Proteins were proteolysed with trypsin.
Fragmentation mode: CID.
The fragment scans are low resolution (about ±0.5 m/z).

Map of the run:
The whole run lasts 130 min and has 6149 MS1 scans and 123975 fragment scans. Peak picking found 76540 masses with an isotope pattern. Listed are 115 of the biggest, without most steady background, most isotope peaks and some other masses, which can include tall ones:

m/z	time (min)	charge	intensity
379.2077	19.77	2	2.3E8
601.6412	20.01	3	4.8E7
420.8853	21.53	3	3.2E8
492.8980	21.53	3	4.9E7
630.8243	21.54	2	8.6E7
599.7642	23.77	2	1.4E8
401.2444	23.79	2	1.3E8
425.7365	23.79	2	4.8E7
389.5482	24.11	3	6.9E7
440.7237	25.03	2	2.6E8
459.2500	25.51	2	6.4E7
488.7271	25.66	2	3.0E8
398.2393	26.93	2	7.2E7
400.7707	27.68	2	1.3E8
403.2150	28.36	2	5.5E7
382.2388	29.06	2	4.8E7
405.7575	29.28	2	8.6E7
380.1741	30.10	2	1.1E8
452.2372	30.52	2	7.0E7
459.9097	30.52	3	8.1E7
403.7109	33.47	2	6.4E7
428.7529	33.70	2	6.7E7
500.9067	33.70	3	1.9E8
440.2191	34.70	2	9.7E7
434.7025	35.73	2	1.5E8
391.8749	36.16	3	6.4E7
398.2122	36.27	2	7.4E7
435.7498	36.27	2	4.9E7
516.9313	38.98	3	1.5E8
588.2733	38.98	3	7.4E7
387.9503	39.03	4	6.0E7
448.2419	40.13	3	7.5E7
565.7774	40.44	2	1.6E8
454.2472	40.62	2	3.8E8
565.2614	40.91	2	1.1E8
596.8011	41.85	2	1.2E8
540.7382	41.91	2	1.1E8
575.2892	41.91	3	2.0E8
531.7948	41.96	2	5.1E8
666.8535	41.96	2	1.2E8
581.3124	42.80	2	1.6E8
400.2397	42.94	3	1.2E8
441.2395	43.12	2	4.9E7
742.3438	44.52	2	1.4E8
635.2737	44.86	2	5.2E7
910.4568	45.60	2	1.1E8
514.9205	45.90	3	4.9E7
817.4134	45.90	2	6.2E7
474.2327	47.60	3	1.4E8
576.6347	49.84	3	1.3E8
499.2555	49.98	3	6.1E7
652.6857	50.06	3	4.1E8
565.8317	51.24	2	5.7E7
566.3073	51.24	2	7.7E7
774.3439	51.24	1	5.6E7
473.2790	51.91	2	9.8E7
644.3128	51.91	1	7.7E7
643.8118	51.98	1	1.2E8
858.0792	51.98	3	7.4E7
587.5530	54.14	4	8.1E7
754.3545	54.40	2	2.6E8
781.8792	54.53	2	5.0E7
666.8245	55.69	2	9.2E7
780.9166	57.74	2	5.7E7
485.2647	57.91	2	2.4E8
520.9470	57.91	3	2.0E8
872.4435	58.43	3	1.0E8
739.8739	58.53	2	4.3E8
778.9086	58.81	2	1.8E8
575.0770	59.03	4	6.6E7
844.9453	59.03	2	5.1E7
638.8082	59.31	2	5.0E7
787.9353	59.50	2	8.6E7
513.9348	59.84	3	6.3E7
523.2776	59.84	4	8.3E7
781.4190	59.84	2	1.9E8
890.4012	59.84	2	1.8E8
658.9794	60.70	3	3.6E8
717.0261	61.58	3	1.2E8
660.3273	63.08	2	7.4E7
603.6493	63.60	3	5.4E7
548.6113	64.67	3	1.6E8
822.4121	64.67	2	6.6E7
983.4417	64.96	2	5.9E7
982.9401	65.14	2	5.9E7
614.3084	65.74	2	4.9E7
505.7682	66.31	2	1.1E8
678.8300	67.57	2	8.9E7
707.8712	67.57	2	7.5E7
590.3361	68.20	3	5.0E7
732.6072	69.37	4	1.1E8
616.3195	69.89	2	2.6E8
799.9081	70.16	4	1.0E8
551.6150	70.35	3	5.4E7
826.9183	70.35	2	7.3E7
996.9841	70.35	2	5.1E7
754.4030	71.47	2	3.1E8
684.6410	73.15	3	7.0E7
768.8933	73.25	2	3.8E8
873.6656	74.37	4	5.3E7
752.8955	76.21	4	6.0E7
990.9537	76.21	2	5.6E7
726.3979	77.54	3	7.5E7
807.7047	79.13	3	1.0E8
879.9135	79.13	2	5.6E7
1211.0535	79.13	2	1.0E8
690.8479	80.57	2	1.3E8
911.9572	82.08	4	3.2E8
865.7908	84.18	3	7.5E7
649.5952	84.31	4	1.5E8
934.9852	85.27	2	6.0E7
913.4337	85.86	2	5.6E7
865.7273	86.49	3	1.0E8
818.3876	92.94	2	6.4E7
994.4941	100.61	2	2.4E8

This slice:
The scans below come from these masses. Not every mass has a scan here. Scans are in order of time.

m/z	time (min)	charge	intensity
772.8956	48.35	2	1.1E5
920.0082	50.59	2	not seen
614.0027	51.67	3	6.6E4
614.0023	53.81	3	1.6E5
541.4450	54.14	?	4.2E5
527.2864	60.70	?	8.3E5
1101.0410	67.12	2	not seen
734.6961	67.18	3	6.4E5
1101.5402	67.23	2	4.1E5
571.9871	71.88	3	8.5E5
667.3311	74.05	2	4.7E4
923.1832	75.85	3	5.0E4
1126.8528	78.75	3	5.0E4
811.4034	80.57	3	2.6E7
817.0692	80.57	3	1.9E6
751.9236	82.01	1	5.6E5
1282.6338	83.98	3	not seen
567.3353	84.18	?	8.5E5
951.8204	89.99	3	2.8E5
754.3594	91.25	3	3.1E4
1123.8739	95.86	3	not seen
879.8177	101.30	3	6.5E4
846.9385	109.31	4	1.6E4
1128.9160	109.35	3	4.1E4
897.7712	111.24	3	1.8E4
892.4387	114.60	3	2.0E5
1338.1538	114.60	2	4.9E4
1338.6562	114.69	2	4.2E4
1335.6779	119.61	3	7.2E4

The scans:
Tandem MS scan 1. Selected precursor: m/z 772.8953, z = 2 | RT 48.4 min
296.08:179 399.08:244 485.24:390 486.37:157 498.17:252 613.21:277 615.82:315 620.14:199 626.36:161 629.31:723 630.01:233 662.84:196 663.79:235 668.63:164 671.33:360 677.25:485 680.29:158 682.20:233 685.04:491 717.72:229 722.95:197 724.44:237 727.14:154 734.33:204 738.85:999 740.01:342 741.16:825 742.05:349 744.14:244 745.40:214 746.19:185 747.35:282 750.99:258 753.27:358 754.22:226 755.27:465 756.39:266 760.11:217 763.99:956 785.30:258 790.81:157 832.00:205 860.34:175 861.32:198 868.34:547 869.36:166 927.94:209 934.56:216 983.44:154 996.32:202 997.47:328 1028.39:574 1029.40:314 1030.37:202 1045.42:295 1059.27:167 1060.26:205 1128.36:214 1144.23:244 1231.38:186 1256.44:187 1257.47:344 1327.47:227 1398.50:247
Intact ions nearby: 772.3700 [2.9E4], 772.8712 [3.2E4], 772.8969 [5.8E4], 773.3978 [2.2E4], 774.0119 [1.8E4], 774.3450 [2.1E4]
Fragment matches: 399.08 = y4-H2O; 629.31 = y11++; 677.25 = y6; 753.27 = b6; 754.22 = b6 M+1; 763.99 = prec-H2O++; 868.34 = b7; 869.36 = b7 M+1; 1028.39 = y9-NH3; 1029.40 = y9-NH3 M+1; 1045.42 = y9; 1128.36 = b9; 1256.44 = b10; 1257.47 = y11; 1327.47 = b11; 1398.50 = b12
Candidate peptides: {"WTPDRPDFLQAAK": "50%", "WTPDRPDFIQAAK": "50%"}
The sequence fits with Ile and with Leu.

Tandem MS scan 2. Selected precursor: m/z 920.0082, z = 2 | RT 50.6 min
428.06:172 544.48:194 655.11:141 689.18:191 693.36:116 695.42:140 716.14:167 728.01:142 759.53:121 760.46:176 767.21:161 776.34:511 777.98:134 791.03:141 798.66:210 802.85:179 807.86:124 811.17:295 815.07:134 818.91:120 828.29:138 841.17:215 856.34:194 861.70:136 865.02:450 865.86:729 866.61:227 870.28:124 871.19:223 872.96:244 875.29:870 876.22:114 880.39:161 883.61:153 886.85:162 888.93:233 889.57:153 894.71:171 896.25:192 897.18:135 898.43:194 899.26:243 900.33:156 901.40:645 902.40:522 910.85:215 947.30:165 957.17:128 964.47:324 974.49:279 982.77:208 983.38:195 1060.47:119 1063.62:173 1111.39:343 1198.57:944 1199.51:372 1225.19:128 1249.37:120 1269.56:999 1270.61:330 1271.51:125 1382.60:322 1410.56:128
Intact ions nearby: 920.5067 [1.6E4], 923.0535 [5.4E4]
Fragment matches: 689.18 = y6; 776.34 = y7; 875.29 = y8; 876.22 = y8 M+1; 910.85 = prec-H2O++; 947.30 = b9-NH3; 964.47 = b9; 974.49 = y9; 1063.62 = b10; 1111.39 = y10; 1198.57 = y11; 1199.51 = y11 M+1; 1269.56 = y12; 1270.61 = y12 M+1; 1382.60 = y13
Candidate peptides: {"LSQQIASHVVSTATQLR": "99%"}

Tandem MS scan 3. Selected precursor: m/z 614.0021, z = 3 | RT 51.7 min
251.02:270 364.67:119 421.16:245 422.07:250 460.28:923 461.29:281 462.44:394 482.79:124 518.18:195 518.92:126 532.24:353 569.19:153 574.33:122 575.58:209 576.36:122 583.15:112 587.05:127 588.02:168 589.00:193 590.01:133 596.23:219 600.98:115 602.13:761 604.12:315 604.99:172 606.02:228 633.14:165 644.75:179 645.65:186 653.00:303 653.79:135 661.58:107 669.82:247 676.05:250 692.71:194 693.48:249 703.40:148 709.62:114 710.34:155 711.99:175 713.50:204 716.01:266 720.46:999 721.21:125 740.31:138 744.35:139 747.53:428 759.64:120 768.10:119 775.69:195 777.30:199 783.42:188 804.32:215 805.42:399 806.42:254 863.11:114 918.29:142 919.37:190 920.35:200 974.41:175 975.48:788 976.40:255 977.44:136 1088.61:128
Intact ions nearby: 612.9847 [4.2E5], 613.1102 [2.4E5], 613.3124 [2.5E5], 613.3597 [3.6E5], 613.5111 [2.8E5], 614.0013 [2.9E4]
Fragment matches: 482.79 = b9++; 518.18 = y4; 532.24 = b10++; 653.00 = b13-H2O++; 692.71 = y13++; 710.34 = b7-H2O; 747.53 = y14-H2O++; 777.30 = y7 or b15++; 975.48 = y9; 976.40 = y9 M+1
Candidate peptides: {"LSQQIASHVVSTATQ[+0.9840]LR": "85%", "LSQQIASHVVSTATQLR[+0.9840]": "5%"}
Positional isomers that this scan does not fully resolve.

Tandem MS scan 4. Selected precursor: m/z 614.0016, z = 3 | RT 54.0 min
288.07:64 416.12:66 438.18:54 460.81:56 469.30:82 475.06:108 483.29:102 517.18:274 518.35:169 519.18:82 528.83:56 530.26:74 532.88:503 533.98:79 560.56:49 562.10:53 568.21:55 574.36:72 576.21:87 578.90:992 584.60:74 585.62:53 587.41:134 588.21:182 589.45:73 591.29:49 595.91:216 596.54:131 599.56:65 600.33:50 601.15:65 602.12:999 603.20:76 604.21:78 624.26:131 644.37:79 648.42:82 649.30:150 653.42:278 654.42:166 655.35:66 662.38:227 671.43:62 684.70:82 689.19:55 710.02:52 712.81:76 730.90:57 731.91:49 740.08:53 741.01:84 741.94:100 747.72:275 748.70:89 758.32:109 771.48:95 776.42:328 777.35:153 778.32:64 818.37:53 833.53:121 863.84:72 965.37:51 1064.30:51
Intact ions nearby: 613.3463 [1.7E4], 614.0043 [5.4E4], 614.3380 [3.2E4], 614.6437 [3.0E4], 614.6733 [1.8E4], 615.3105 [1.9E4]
Fragment matches: 288.07 = y2; 416.12 = y3; 438.18 = y8++; 483.29 = b9++; 517.18 = y4; 532.88 = b10++; 576.21 = b11++ or y16+++; 588.21 = y5; 624.26 = b6-H2O; 653.42 = b13-H2O++; 662.38 = b13++; 689.19 = y6; 712.81 = b14++; 758.32 = y7-H2O; 776.42 = y7; 777.35 = y7 M+1; 833.53 = b16++; 863.84 = y16++; 965.37 = b9
Candidate peptides: {"LSQ[+0.9840]QIASHVVSTATQLR": "45%", "LSQQ[+0.9840]IASHVVSTATQLR": "45%"}
Positional isomers that this scan does not fully resolve.

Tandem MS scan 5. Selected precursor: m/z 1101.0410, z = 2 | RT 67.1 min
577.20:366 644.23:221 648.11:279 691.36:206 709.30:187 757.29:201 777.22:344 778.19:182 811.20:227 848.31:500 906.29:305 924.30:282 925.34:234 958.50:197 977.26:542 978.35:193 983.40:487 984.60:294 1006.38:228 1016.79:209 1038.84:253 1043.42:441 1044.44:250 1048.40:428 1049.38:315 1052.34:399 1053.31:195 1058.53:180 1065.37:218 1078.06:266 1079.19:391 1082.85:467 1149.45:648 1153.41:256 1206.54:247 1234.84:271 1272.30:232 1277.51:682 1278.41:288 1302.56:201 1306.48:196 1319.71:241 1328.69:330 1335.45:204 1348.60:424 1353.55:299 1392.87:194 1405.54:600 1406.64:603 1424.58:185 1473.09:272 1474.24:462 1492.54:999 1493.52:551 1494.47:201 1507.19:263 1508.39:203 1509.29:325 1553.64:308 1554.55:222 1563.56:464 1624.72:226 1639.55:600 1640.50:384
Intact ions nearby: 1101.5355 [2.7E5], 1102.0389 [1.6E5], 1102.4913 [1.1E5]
Fragment matches: 577.20 = y7; 648.11 = y8; 691.36 = b6-H2O; 709.30 = b6; 777.22 = y9; 778.19 = y9 M+1; 848.31 = y10; 906.29 = b9-H2O; 924.30 = b9; 958.50 = y20++; 977.26 = y11; 978.35 = y11 M+1; 1048.40 = y12; 1049.38 = y12 M+1; 1052.34 = b10; 1053.31 = b10 M+1; 1149.45 = y13; 1153.41 = b11; 1206.54 = b12-H2O; 1277.51 = y14; 1278.41 = y14 M+1; 1348.60 = y15; 1353.55 = b13; 1405.54 = y16; 1406.64 = b14-H2O; 1424.58 = b14; 1492.54 = y17; 1493.52 = y17 M+1; 1553.64 = b15; 1554.55 = b15 M+1; 1624.72 = b16; 1639.55 = y18; 1640.50 = y18 M+1
Candidate peptides: {"TLAYLFSGAQTAEAEASSGGAAK": "99%"}

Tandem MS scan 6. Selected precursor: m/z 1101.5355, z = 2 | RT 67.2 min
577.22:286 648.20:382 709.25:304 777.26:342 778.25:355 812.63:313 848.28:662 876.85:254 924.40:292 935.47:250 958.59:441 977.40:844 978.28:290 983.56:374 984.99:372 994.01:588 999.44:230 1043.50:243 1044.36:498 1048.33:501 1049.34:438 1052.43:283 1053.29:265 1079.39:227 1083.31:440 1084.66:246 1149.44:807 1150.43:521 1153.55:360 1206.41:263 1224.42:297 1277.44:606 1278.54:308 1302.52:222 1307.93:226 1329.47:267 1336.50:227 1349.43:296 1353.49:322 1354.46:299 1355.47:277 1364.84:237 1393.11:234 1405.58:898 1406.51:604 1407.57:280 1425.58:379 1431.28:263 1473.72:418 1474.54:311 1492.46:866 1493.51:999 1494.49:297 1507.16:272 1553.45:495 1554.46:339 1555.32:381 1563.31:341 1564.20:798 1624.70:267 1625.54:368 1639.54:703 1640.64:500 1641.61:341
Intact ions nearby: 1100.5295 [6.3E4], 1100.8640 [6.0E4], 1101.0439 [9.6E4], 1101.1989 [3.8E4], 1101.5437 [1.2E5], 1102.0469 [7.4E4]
Fragment matches: 577.22 = y7; 648.20 = y8; 709.25 = b6; 777.26 = y9; 778.25 = b7-H2O; 848.28 = y10; 876.85 = y19++; 924.40 = b9; 958.59 = y20++; 977.40 = y11; 978.28 = y11 M+1; 994.01 = y21++; 1048.33 = y12; 1052.43 = b10; 1149.44 = y13; 1150.43 = y13 M+1; 1153.55 = b11; 1206.41 = b12-H2O; 1224.42 = b12; 1277.44 = y14; 1278.54 = y14 M+1; 1336.50 = b13-NH3; 1353.49 = b13; 1354.46 = b13 M+1; 1405.58 = y16; 1406.51 = y16 M+1; 1492.46 = y17; 1493.51 = y17 M+1; 1624.70 = b16; 1639.54 = y18; 1640.64 = y18 M+1
Candidate peptides: {"TLAYLFSGAQTAEAEASSGGAAK isolated at M+1": "90%"}

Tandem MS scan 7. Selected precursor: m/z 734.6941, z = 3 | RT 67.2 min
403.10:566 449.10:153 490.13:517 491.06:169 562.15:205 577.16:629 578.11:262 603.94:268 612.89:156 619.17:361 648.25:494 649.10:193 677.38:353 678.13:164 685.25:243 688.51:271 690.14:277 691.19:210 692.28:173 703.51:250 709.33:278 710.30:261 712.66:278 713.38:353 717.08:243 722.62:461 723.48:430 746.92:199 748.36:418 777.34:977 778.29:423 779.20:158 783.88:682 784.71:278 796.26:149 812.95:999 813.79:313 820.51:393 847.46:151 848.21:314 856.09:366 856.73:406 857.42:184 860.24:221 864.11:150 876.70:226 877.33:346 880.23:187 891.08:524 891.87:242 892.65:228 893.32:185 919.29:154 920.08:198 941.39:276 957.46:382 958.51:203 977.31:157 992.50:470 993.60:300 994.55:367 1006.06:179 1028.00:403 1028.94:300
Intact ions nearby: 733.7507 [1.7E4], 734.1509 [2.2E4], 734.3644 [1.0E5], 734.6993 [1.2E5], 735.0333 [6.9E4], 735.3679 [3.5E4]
Fragment matches: 403.10 = y5; 449.10 = b4; 490.13 = y6; 491.06 = y6 M+1; 562.15 = b5; 577.16 = y7; 578.11 = y7 M+1; 612.89 = b12++; 648.25 = y8; 649.10 = y8 M+1; 677.38 = b13++; 703.51 = y16++; 709.33 = b6; 712.66 = b14++; 746.92 = y17++; 777.34 = y9 or b15++; 796.26 = b7; 812.95 = b16++; 820.51 = y18++; 847.46 = b17-H2O++; 848.21 = y10; 856.73 = b17++; 877.33 = y19++; 919.29 = b19-H2O++; 977.31 = y11; 992.50 = b21++; 1028.00 = b22++
Candidate peptides: {"TLAYLFSGAQTAEAEASSGGAAK isolated at M+1": "90%"}

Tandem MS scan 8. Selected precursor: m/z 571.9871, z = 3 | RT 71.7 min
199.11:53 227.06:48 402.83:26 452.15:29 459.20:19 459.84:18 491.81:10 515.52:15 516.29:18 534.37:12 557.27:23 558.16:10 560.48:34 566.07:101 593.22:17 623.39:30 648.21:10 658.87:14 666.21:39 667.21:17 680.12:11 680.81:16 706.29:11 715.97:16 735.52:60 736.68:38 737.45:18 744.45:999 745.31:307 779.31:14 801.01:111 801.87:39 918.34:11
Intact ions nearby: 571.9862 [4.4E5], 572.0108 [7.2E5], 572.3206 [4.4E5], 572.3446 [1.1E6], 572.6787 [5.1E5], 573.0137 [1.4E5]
Fragment matches: 402.83 = b7-H2O++; 566.07 = prec-H2O+++; 666.21 = y5; 667.21 = y5 M+1
Candidate peptides: {"QLLNCLHIITLYNR": "99%"}

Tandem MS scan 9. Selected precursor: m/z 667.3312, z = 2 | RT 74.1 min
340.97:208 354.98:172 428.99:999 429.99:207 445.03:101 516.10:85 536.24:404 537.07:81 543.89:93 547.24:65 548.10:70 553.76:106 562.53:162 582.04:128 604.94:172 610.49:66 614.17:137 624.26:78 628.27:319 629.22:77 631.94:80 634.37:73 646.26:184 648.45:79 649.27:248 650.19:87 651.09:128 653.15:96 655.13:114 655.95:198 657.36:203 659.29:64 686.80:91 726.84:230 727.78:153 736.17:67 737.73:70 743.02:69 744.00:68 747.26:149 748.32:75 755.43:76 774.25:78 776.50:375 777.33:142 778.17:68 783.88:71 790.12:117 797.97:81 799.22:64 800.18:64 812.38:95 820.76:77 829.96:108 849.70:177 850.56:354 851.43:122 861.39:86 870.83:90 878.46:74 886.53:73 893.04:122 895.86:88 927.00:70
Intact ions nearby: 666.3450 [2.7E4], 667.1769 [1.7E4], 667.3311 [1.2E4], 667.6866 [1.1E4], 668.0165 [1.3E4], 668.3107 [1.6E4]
Fragment matches: 536.24 = y10++; 657.36 = b6; 659.29 = y6-H2O; 861.39 = y8
Candidate peptides: {"DFPLALDIGC[+57.0215]GR": "50%"}

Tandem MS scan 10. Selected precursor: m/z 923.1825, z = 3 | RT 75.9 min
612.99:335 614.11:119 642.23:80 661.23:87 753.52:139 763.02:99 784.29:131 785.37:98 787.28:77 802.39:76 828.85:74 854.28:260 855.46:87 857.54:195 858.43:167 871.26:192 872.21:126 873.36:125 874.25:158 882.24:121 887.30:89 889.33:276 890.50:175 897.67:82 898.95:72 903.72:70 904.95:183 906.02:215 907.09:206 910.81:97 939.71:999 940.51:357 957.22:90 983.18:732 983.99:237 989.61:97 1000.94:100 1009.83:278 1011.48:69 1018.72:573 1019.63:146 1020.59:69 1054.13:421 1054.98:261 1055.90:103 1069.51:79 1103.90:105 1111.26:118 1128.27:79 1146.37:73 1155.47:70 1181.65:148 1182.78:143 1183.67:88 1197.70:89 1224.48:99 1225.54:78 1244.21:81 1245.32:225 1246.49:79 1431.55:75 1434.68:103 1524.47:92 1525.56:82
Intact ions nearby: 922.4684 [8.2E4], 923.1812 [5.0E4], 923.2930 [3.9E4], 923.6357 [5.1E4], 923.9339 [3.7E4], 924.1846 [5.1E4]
Fragment matches: 642.23 = b7-H2O; 784.29 = b17++ or b9-H2O; 802.39 = b9; 939.71 = y17++; 983.18 = y18++; 1011.48 = b21++; 1018.72 = y19++; 1054.13 = y20++; 1146.37 = y22++; 1181.65 = y23++ or y10-H2O
Candidate peptides: {"TMATAALAASPAPVSNLQVQVLTSLRR isolated at M+1": "90%"}

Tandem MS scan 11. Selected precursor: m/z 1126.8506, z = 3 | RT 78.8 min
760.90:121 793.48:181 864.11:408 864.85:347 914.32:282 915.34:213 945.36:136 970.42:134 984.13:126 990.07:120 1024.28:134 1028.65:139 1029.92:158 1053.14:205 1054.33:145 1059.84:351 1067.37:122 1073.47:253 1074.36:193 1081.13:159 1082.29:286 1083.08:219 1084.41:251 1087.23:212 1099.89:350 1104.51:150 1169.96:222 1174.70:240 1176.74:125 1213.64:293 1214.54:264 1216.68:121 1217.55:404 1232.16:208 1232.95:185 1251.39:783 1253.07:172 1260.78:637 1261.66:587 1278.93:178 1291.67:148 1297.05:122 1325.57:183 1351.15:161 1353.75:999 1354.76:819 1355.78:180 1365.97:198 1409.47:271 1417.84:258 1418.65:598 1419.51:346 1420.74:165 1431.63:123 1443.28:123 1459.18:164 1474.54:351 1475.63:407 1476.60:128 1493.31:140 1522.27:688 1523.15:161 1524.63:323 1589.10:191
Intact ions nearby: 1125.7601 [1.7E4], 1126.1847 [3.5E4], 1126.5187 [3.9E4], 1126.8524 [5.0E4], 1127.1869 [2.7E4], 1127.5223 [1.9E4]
Fragment matches: 914.32 = y9; 915.34 = y9 M+1; 1213.64 = y12; 1214.54 = y12 M+1; 1475.63 = y28++
Candidate peptides: {"TVEVLEGESCSFECVLSHESPSDPAVWTVGGK": "70%"}

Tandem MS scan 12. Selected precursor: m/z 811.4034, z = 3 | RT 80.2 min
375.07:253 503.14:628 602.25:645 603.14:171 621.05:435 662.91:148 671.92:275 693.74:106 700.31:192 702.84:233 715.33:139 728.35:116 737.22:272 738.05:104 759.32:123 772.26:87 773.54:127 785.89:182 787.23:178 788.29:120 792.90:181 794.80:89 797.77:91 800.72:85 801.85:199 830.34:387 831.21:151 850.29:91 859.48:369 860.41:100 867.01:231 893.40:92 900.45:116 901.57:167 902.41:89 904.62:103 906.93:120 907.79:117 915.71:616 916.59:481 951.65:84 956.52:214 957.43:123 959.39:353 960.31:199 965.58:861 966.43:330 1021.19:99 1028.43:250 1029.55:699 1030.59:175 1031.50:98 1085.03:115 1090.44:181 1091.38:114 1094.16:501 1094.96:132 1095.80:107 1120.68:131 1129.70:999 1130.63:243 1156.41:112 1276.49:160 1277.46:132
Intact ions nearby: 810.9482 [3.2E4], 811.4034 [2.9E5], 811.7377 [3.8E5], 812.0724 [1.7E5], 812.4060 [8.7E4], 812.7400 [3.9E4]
Fragment matches: 375.07 = y3; 503.14 = y4; 602.25 = y5; 603.14 = y5 M+1; 662.91 = b12-H2O++; 671.92 = b12++; 700.31 = b6; 702.84 = y12++; 715.33 = y6; 728.35 = b13-H2O++; 737.22 = b13++; 759.32 = y13++ or a7; 792.90 = b14-H2O++; 801.85 = b14++; 830.34 = y7; 831.21 = y7 M+1; 850.29 = b15-H2O++; 859.48 = b15++; 867.01 = y15++; 906.93 = b16-H2O++; 915.71 = b16++; 956.52 = b17-H2O++; 959.39 = y8; 960.31 = y8 M+1; 965.58 = b17++; 1028.43 = b9; 1029.55 = b18++; 1085.03 = b19-H2O++; 1090.44 = y9; 1091.38 = y9 M+1; 1094.16 = b19++; 1129.70 = b20++; 1276.49 = y11; 1277.46 = y11 M+1
Candidate peptides: {"KLETDISQIQGEMEDIVQEAR": "99%"}

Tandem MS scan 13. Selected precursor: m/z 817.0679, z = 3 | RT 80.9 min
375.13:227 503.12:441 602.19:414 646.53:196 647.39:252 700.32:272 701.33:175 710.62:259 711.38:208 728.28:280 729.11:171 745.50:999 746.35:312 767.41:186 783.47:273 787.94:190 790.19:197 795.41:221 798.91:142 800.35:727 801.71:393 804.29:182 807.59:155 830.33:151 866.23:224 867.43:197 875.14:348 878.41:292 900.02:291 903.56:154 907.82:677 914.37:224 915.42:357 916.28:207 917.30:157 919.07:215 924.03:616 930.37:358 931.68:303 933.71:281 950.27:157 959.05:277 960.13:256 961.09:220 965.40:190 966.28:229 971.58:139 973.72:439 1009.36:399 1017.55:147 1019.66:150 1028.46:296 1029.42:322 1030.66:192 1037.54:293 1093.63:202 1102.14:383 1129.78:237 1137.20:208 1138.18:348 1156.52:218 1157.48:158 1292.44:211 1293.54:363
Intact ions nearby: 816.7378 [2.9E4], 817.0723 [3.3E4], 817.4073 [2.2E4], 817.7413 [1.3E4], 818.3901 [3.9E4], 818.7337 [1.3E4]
Fragment matches: 375.13 = y3; 503.12 = y4; 602.19 = y5; 700.32 = b6; 710.62 = y12++; 745.50 = b13++; 767.41 = y13++; 830.33 = y7; 875.14 = y15++; 915.42 = b8; 916.28 = b8 M+1; 924.03 = b16++; 931.68 = y16++; 973.72 = b17++; 1028.46 = b9; 1037.54 = b18++; 1102.14 = b19++; 1156.52 = b10; 1157.48 = b10 M+1; 1292.44 = y11
Candidate peptides: {"KLETDISQIQGEM[+15.9949]EDIVQEAR isolated at M+1": "90%"}

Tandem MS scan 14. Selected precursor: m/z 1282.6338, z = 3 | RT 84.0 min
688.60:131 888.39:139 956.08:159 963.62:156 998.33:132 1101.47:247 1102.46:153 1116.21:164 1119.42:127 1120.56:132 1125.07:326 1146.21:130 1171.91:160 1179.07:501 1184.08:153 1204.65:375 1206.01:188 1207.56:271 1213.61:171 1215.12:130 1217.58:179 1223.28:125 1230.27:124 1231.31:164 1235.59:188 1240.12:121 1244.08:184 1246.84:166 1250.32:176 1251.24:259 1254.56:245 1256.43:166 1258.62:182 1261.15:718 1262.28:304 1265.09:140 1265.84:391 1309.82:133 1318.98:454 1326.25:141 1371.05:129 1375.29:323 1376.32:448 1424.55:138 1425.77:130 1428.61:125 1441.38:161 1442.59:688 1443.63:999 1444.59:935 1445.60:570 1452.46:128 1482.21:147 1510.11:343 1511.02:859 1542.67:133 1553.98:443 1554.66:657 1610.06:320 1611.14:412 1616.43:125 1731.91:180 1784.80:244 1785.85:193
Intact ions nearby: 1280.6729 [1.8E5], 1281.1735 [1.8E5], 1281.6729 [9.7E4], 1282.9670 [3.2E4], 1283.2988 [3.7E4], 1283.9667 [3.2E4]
Fragment matches: 998.33 = b9 or y17++; 1125.07 = y20++; 1204.65 = y21++; 1217.58 = y10-NH3; 1261.15 = y22++; 1309.82 = y23-H2O++; 1318.98 = y23++; 1375.29 = y24++; 1424.55 = y25++; 1482.21 = y26++; 1511.02 = y27++; 1554.66 = y28++; 1611.14 = y29++; 1784.80 = y32++
Candidate peptides: {"MFMSELSGN[+0.9840]VIDIC[+57.0215]PVGALTSKPYAFTARPWETR": "50%", "MFMSELSGNVIDIC[+57.0215]PVGALTSKPYAFTARPWETR isolated at M+1": "35%"}
The 1 Da shift has two readings: isotope or deamidation.

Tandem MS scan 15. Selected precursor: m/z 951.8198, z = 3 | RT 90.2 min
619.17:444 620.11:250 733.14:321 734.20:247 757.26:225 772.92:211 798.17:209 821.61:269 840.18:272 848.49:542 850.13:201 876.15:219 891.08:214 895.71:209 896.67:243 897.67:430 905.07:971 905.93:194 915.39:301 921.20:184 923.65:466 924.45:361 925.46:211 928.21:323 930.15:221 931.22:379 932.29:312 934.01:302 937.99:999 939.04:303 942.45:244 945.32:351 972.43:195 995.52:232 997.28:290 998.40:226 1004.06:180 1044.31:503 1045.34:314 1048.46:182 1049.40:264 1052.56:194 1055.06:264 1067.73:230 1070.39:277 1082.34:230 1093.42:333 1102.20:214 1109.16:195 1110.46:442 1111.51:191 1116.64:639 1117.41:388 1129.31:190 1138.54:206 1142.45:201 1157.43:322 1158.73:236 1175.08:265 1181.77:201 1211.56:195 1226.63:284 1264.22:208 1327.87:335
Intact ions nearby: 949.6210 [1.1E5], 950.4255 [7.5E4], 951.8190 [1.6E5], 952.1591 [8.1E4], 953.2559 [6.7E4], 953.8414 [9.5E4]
Fragment matches: 619.17 = y5; 733.14 = y6; 821.61 = y14++; 848.49 = b15++ or y7; 905.07 = b16++; 928.21 = y16++; 945.32 = y8; 997.28 = b9; 998.40 = b9 M+1; 1044.31 = y9; 1045.34 = y9 M+1; 1110.46 = b10; 1111.51 = b10 M+1; 1142.45 = y20++; 1157.43 = y10; 1211.56 = b11
Candidate peptides: {"NIQVDEANLLTWQGLIVPDNPPYN[+0.9840]K isolated at M+1": "80%", "NIQVDEANLLTWQGLIVPDNPPYDK isolated at M+1": "10%"}

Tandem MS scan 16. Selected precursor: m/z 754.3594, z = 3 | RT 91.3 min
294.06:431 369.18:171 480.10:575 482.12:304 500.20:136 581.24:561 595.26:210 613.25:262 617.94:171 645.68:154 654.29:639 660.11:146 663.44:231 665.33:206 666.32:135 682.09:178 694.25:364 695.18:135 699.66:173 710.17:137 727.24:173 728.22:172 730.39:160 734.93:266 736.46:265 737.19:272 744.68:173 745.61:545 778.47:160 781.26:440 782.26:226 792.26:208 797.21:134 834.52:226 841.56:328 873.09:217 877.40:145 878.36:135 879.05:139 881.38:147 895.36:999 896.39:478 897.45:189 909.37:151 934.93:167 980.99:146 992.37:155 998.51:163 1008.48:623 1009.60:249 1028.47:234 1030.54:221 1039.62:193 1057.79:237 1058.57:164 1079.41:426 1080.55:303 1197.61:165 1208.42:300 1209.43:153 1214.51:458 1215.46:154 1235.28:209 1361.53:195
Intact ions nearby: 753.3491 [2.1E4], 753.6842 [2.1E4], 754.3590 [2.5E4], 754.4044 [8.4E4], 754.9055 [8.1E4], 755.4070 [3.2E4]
Fragment matches: 617.94 = b12++; 663.44 = y5; 699.66 = b13++; 734.93 = b14++; 792.26 = y6; 873.09 = y15++ or b16++; 1030.54 = y18++; 1057.79 = b19++
Candidate peptides: {"SLDLSGQAFDEAYAEFQQLK isolated at M+1": "25%", "SLDLSGQ[+0.9840]AFDEAYAEFQQLK": "15%"}
The 1 Da shift has two readings: isotope or deamidation.

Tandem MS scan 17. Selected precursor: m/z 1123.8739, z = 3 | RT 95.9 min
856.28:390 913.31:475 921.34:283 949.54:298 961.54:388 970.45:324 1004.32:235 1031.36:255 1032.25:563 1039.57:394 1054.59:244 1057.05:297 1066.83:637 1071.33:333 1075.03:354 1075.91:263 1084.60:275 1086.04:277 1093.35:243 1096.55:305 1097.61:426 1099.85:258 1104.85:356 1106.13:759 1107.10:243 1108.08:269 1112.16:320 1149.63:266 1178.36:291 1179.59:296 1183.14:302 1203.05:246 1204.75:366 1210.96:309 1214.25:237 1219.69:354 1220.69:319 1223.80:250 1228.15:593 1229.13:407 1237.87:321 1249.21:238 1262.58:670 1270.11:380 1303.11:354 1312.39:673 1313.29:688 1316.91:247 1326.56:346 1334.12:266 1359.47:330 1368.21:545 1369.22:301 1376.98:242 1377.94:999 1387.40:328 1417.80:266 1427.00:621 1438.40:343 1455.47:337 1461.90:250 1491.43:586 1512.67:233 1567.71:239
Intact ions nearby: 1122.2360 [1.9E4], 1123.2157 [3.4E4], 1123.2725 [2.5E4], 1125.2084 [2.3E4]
Fragment matches: 921.34 = y16++; 970.45 = y17++; 1084.60 = y19++; 1262.58 = y22++; 1376.98 = y24++; 1427.00 = y25++ or b24++; 1491.43 = y26++; 1512.67 = b13-NH3
Candidate peptides: {"EMQEVETNLQEVVFDYLHATAYQNTALGR": "60%"}

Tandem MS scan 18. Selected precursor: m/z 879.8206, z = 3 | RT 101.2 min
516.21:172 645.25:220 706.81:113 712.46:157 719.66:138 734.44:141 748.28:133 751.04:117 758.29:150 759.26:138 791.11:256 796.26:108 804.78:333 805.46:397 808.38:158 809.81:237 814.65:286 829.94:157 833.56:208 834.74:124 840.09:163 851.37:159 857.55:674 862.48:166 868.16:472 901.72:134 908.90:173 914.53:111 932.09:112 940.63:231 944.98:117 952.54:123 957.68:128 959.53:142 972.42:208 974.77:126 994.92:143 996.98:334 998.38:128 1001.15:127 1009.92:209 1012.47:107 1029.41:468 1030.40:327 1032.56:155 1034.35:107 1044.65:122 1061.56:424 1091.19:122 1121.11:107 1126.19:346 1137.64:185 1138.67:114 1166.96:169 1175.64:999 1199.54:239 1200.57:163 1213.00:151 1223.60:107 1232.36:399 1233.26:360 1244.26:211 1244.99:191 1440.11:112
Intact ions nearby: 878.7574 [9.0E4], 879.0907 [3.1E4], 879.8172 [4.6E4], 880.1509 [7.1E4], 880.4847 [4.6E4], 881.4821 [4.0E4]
Fragment matches: 516.21 = y4; 645.25 = y5; 748.28 = b14++; 758.29 = y6; 804.78 = b15++; 809.81 = y15++; 833.56 = b16++; 857.55 = y7; 940.63 = b18++; 972.42 = y8; 996.98 = b19++; 1012.47 = y9-NH3; 1029.41 = y9; 1030.40 = y9 M+1; 1061.56 = b20++; 1126.19 = b21++; 1175.64 = b22++; 1199.54 = y11; 1200.57 = y11 M+1; 1232.36 = b23++
Candidate peptides: {"LQQHGIPVFIFSAGIGDVLEEVIR": "99%"}

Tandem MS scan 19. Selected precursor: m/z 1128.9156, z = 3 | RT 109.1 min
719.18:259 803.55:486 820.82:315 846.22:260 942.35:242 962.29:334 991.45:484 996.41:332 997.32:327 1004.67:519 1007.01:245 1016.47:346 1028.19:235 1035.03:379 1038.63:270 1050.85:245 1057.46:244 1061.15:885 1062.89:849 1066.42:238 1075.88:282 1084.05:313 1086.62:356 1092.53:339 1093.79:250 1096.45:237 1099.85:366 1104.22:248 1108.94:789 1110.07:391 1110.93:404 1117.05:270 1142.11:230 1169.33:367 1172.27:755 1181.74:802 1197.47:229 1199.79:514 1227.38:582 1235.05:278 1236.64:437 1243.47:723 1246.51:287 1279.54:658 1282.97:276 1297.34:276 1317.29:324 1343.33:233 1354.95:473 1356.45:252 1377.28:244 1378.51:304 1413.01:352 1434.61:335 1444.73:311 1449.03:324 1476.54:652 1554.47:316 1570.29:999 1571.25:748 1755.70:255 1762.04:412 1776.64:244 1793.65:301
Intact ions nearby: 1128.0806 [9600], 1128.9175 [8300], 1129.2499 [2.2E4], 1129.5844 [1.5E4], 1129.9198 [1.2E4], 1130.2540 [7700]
Fragment matches: 846.22 = y8; 991.45 = b10; 1004.67 = y20++; 1061.15 = y21++; 1197.47 = y24++; 1243.47 = y12; 1246.51 = b13-H2O; 1282.97 = y26++; 1434.61 = b15; 1570.29 = b32++; 1755.70 = b18
Candidate peptides: {"TYITTALGGICGIIGSAYSVSLNPADSTLEAVAR": "90%"}

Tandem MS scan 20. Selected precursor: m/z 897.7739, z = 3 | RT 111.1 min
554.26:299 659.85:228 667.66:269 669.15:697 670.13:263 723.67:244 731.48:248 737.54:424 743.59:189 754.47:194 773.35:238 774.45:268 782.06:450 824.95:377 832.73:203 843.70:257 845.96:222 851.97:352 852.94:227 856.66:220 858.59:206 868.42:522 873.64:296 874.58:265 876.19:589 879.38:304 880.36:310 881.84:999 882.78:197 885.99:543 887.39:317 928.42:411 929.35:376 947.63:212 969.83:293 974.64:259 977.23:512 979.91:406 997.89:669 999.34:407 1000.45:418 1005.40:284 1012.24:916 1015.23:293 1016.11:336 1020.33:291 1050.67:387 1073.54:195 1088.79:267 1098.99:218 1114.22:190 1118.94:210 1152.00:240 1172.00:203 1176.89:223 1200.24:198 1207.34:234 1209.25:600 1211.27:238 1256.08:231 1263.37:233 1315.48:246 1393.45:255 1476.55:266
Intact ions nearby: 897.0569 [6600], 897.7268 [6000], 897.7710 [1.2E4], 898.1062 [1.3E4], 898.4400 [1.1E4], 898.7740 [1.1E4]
Fragment matches: 554.26 = y4; 669.15 = y5; 670.13 = y5 M+1; 773.35 = b15-H2O++; 782.06 = y6 or b15++; 851.97 = y15++; 881.84 = b17++; 887.39 = y16++; 1000.45 = y8; 1012.24 = b19++; 1050.67 = y19++; 1315.48 = b13
Candidate peptides: {"IMTM[+15.9949]VDPNAAGVVTFQAFIDFMTR": "45%", "IM[+15.9949]TMVDPNAAGVVTFQAFIDFMTR": "40%"}
Positional isomers that this scan does not fully resolve.

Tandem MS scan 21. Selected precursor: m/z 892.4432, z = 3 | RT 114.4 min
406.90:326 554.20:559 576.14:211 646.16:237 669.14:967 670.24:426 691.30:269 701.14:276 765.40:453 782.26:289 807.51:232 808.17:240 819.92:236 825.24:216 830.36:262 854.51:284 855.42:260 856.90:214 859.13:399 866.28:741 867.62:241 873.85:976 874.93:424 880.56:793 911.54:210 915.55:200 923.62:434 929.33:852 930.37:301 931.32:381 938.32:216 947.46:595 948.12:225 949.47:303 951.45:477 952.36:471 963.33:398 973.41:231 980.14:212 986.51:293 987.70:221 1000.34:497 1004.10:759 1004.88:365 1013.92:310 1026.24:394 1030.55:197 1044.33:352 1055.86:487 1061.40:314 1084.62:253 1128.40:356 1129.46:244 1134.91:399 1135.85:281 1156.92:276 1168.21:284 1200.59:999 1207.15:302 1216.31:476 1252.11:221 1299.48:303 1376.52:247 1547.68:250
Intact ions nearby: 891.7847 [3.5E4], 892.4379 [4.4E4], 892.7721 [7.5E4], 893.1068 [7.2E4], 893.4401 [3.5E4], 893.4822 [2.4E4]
Fragment matches: 554.20 = y4; 576.14 = b5; 669.14 = y5; 670.24 = y5 M+1; 691.30 = b6; 701.14 = b14++; 765.40 = b15-H2O++; 782.26 = y6; 807.51 = y14-H2O++; 873.85 = b17++; 929.33 = y7; 930.37 = y7 M+1; 938.32 = b18-H2O++; 947.46 = b18++; 973.41 = b9; 1000.34 = y8; 1004.10 = b19++; 1044.33 = b10; 1061.40 = b20++; 1128.40 = y9; 1129.46 = y9 M+1; 1134.91 = b21++; 1156.92 = y21-NH3++ or y21-H2O++; 1200.59 = b22++; 1216.31 = y22++; 1299.48 = b13; 1376.52 = y11; 1547.68 = b15
Candidate peptides: {"IMTMVDPNAAGVVTFQAFIDFMTR": "99%"}

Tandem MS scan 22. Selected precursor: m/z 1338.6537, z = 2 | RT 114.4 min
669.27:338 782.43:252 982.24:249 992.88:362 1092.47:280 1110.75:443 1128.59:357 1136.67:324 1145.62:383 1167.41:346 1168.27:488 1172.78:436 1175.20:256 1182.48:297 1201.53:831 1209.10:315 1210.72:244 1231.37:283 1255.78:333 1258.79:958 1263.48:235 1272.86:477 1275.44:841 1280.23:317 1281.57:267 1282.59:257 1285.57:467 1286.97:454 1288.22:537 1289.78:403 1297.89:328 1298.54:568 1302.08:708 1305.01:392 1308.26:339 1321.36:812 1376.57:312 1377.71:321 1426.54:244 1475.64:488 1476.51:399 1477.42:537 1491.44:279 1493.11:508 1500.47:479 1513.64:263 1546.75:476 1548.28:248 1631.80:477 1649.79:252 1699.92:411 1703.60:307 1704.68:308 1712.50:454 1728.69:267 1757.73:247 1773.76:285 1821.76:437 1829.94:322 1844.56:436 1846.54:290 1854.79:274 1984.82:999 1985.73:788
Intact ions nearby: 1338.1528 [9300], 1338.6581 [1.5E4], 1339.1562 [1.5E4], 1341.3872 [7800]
Fragment matches: 669.27 = y5; 782.43 = y6; 982.24 = y8-H2O; 992.88 = y18++; 1128.59 = y9; 1182.48 = b12-H2O; 1275.44 = y10; 1281.57 = b13-H2O or y23++; 1376.57 = y11; 1377.71 = y11 M+1; 1475.64 = y12; 1476.51 = y12 M+1; 1631.80 = y14; 1728.69 = b17-H2O; 1773.76 = y16; 1984.82 = y18; 1985.73 = y18 M+1
Candidate peptides: {"IMTMVDPNAAGVVTFQAFIDFMTR isolated at M+1": "85%"}

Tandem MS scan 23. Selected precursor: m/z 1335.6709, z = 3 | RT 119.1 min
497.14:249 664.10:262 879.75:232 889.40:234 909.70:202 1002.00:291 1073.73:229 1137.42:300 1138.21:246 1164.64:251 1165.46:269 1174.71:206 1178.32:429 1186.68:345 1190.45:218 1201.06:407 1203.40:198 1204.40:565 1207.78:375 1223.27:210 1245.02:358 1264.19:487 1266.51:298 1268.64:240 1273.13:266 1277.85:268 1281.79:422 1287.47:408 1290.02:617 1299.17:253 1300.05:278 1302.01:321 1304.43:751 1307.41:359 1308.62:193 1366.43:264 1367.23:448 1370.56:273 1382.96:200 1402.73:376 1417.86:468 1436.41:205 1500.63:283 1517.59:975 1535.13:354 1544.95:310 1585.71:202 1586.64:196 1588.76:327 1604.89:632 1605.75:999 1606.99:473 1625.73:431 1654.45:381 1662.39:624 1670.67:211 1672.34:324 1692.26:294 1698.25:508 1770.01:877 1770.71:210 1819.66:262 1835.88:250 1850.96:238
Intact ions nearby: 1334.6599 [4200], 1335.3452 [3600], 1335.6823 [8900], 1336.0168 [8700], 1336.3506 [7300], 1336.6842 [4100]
Fragment matches: 1204.40 = b25++; 1245.02 = y21++; 1268.64 = b26-H2O++ or y35+++; 1277.85 = b26++; 1302.01 = y22++; 1436.41 = y25++; 1500.63 = y26++; 1605.75 = y28++; 1662.39 = y29++; 1698.25 = y30++; 1770.01 = y32++
Candidate peptides: {"GSGPPAGSALPIEGVILSLQ[+0.9840]DLIGYFEPPSEELQHEEK": "30%", "GSGPPAGSALPIEGVILSLQDLIGYFEPPSEELQ[+0.9840]HEEK": "15%"}
Positional isomers that this scan does not fully resolve.

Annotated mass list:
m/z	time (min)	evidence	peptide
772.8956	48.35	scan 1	WTPDRPDFLQAAK (I or L uncertain)
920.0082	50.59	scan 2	LSQQIASHVVSTATQLR
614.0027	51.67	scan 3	LSQQIASHVVSTATQ[+0.9840]LR (site uncertain)
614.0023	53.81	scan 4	LSQ[+0.9840]QIASHVVSTATQLR (site uncertain)
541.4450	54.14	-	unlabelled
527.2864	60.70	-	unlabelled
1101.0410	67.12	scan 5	TLAYLFSGAQTAEAEASSGGAAK
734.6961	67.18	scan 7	TLAYLFSGAQTAEAEASSGGAAK isolated at M+1
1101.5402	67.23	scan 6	TLAYLFSGAQTAEAEASSGGAAK isolated at M+1
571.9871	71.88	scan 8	QLLNCLHIITLYNR
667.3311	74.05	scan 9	DFPLALDIGC[+57.0215]GR (uncertain)
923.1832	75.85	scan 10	TMATAALAASPAPVSNLQVQVLTSLRR isolated at M+1
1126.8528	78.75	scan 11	TVEVLEGESCSFECVLSHESPSDPAVWTVGGK (uncertain)
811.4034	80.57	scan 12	KLETDISQIQGEMEDIVQEAR
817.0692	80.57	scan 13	KLETDISQIQGEM[+15.9949]EDIVQEAR isolated at M+1
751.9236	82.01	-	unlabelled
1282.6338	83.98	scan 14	MFMSELSGN[+0.9840]VIDIC[+57.0215]PVGALTSKPYAFTARPWETR (uncertain)
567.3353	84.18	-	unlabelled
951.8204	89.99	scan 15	NIQVDEANLLTWQGLIVPDNPPYN[+0.9840]K isolated at M+1 (uncertain)
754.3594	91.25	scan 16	SLDLSGQAFDEAYAEFQQLK isolated at M+1 (only a guess)
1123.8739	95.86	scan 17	EMQEVETNLQEVVFDYLHATAYQNTALGR (uncertain)
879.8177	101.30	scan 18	LQQHGIPVFIFSAGIGDVLEEVIR
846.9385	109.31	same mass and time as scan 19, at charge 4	TYITTALGGICGIIGSAYSVSLNPADSTLEAVAR
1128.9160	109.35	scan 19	TYITTALGGICGIIGSAYSVSLNPADSTLEAVAR
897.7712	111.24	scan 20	IMTM[+15.9949]VDPNAAGVVTFQAFIDFMTR (site uncertain)
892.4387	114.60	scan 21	IMTMVDPNAAGVVTFQAFIDFMTR
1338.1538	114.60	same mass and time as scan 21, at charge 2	IMTMVDPNAAGVVTFQAFIDFMTR
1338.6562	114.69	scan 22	IMTMVDPNAAGVVTFQAFIDFMTR isolated at M+1
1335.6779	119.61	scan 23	GSGPPAGSALPIEGVILSLQ[+0.9840]DLIGYFEPPSEELQHEEK (only a guess)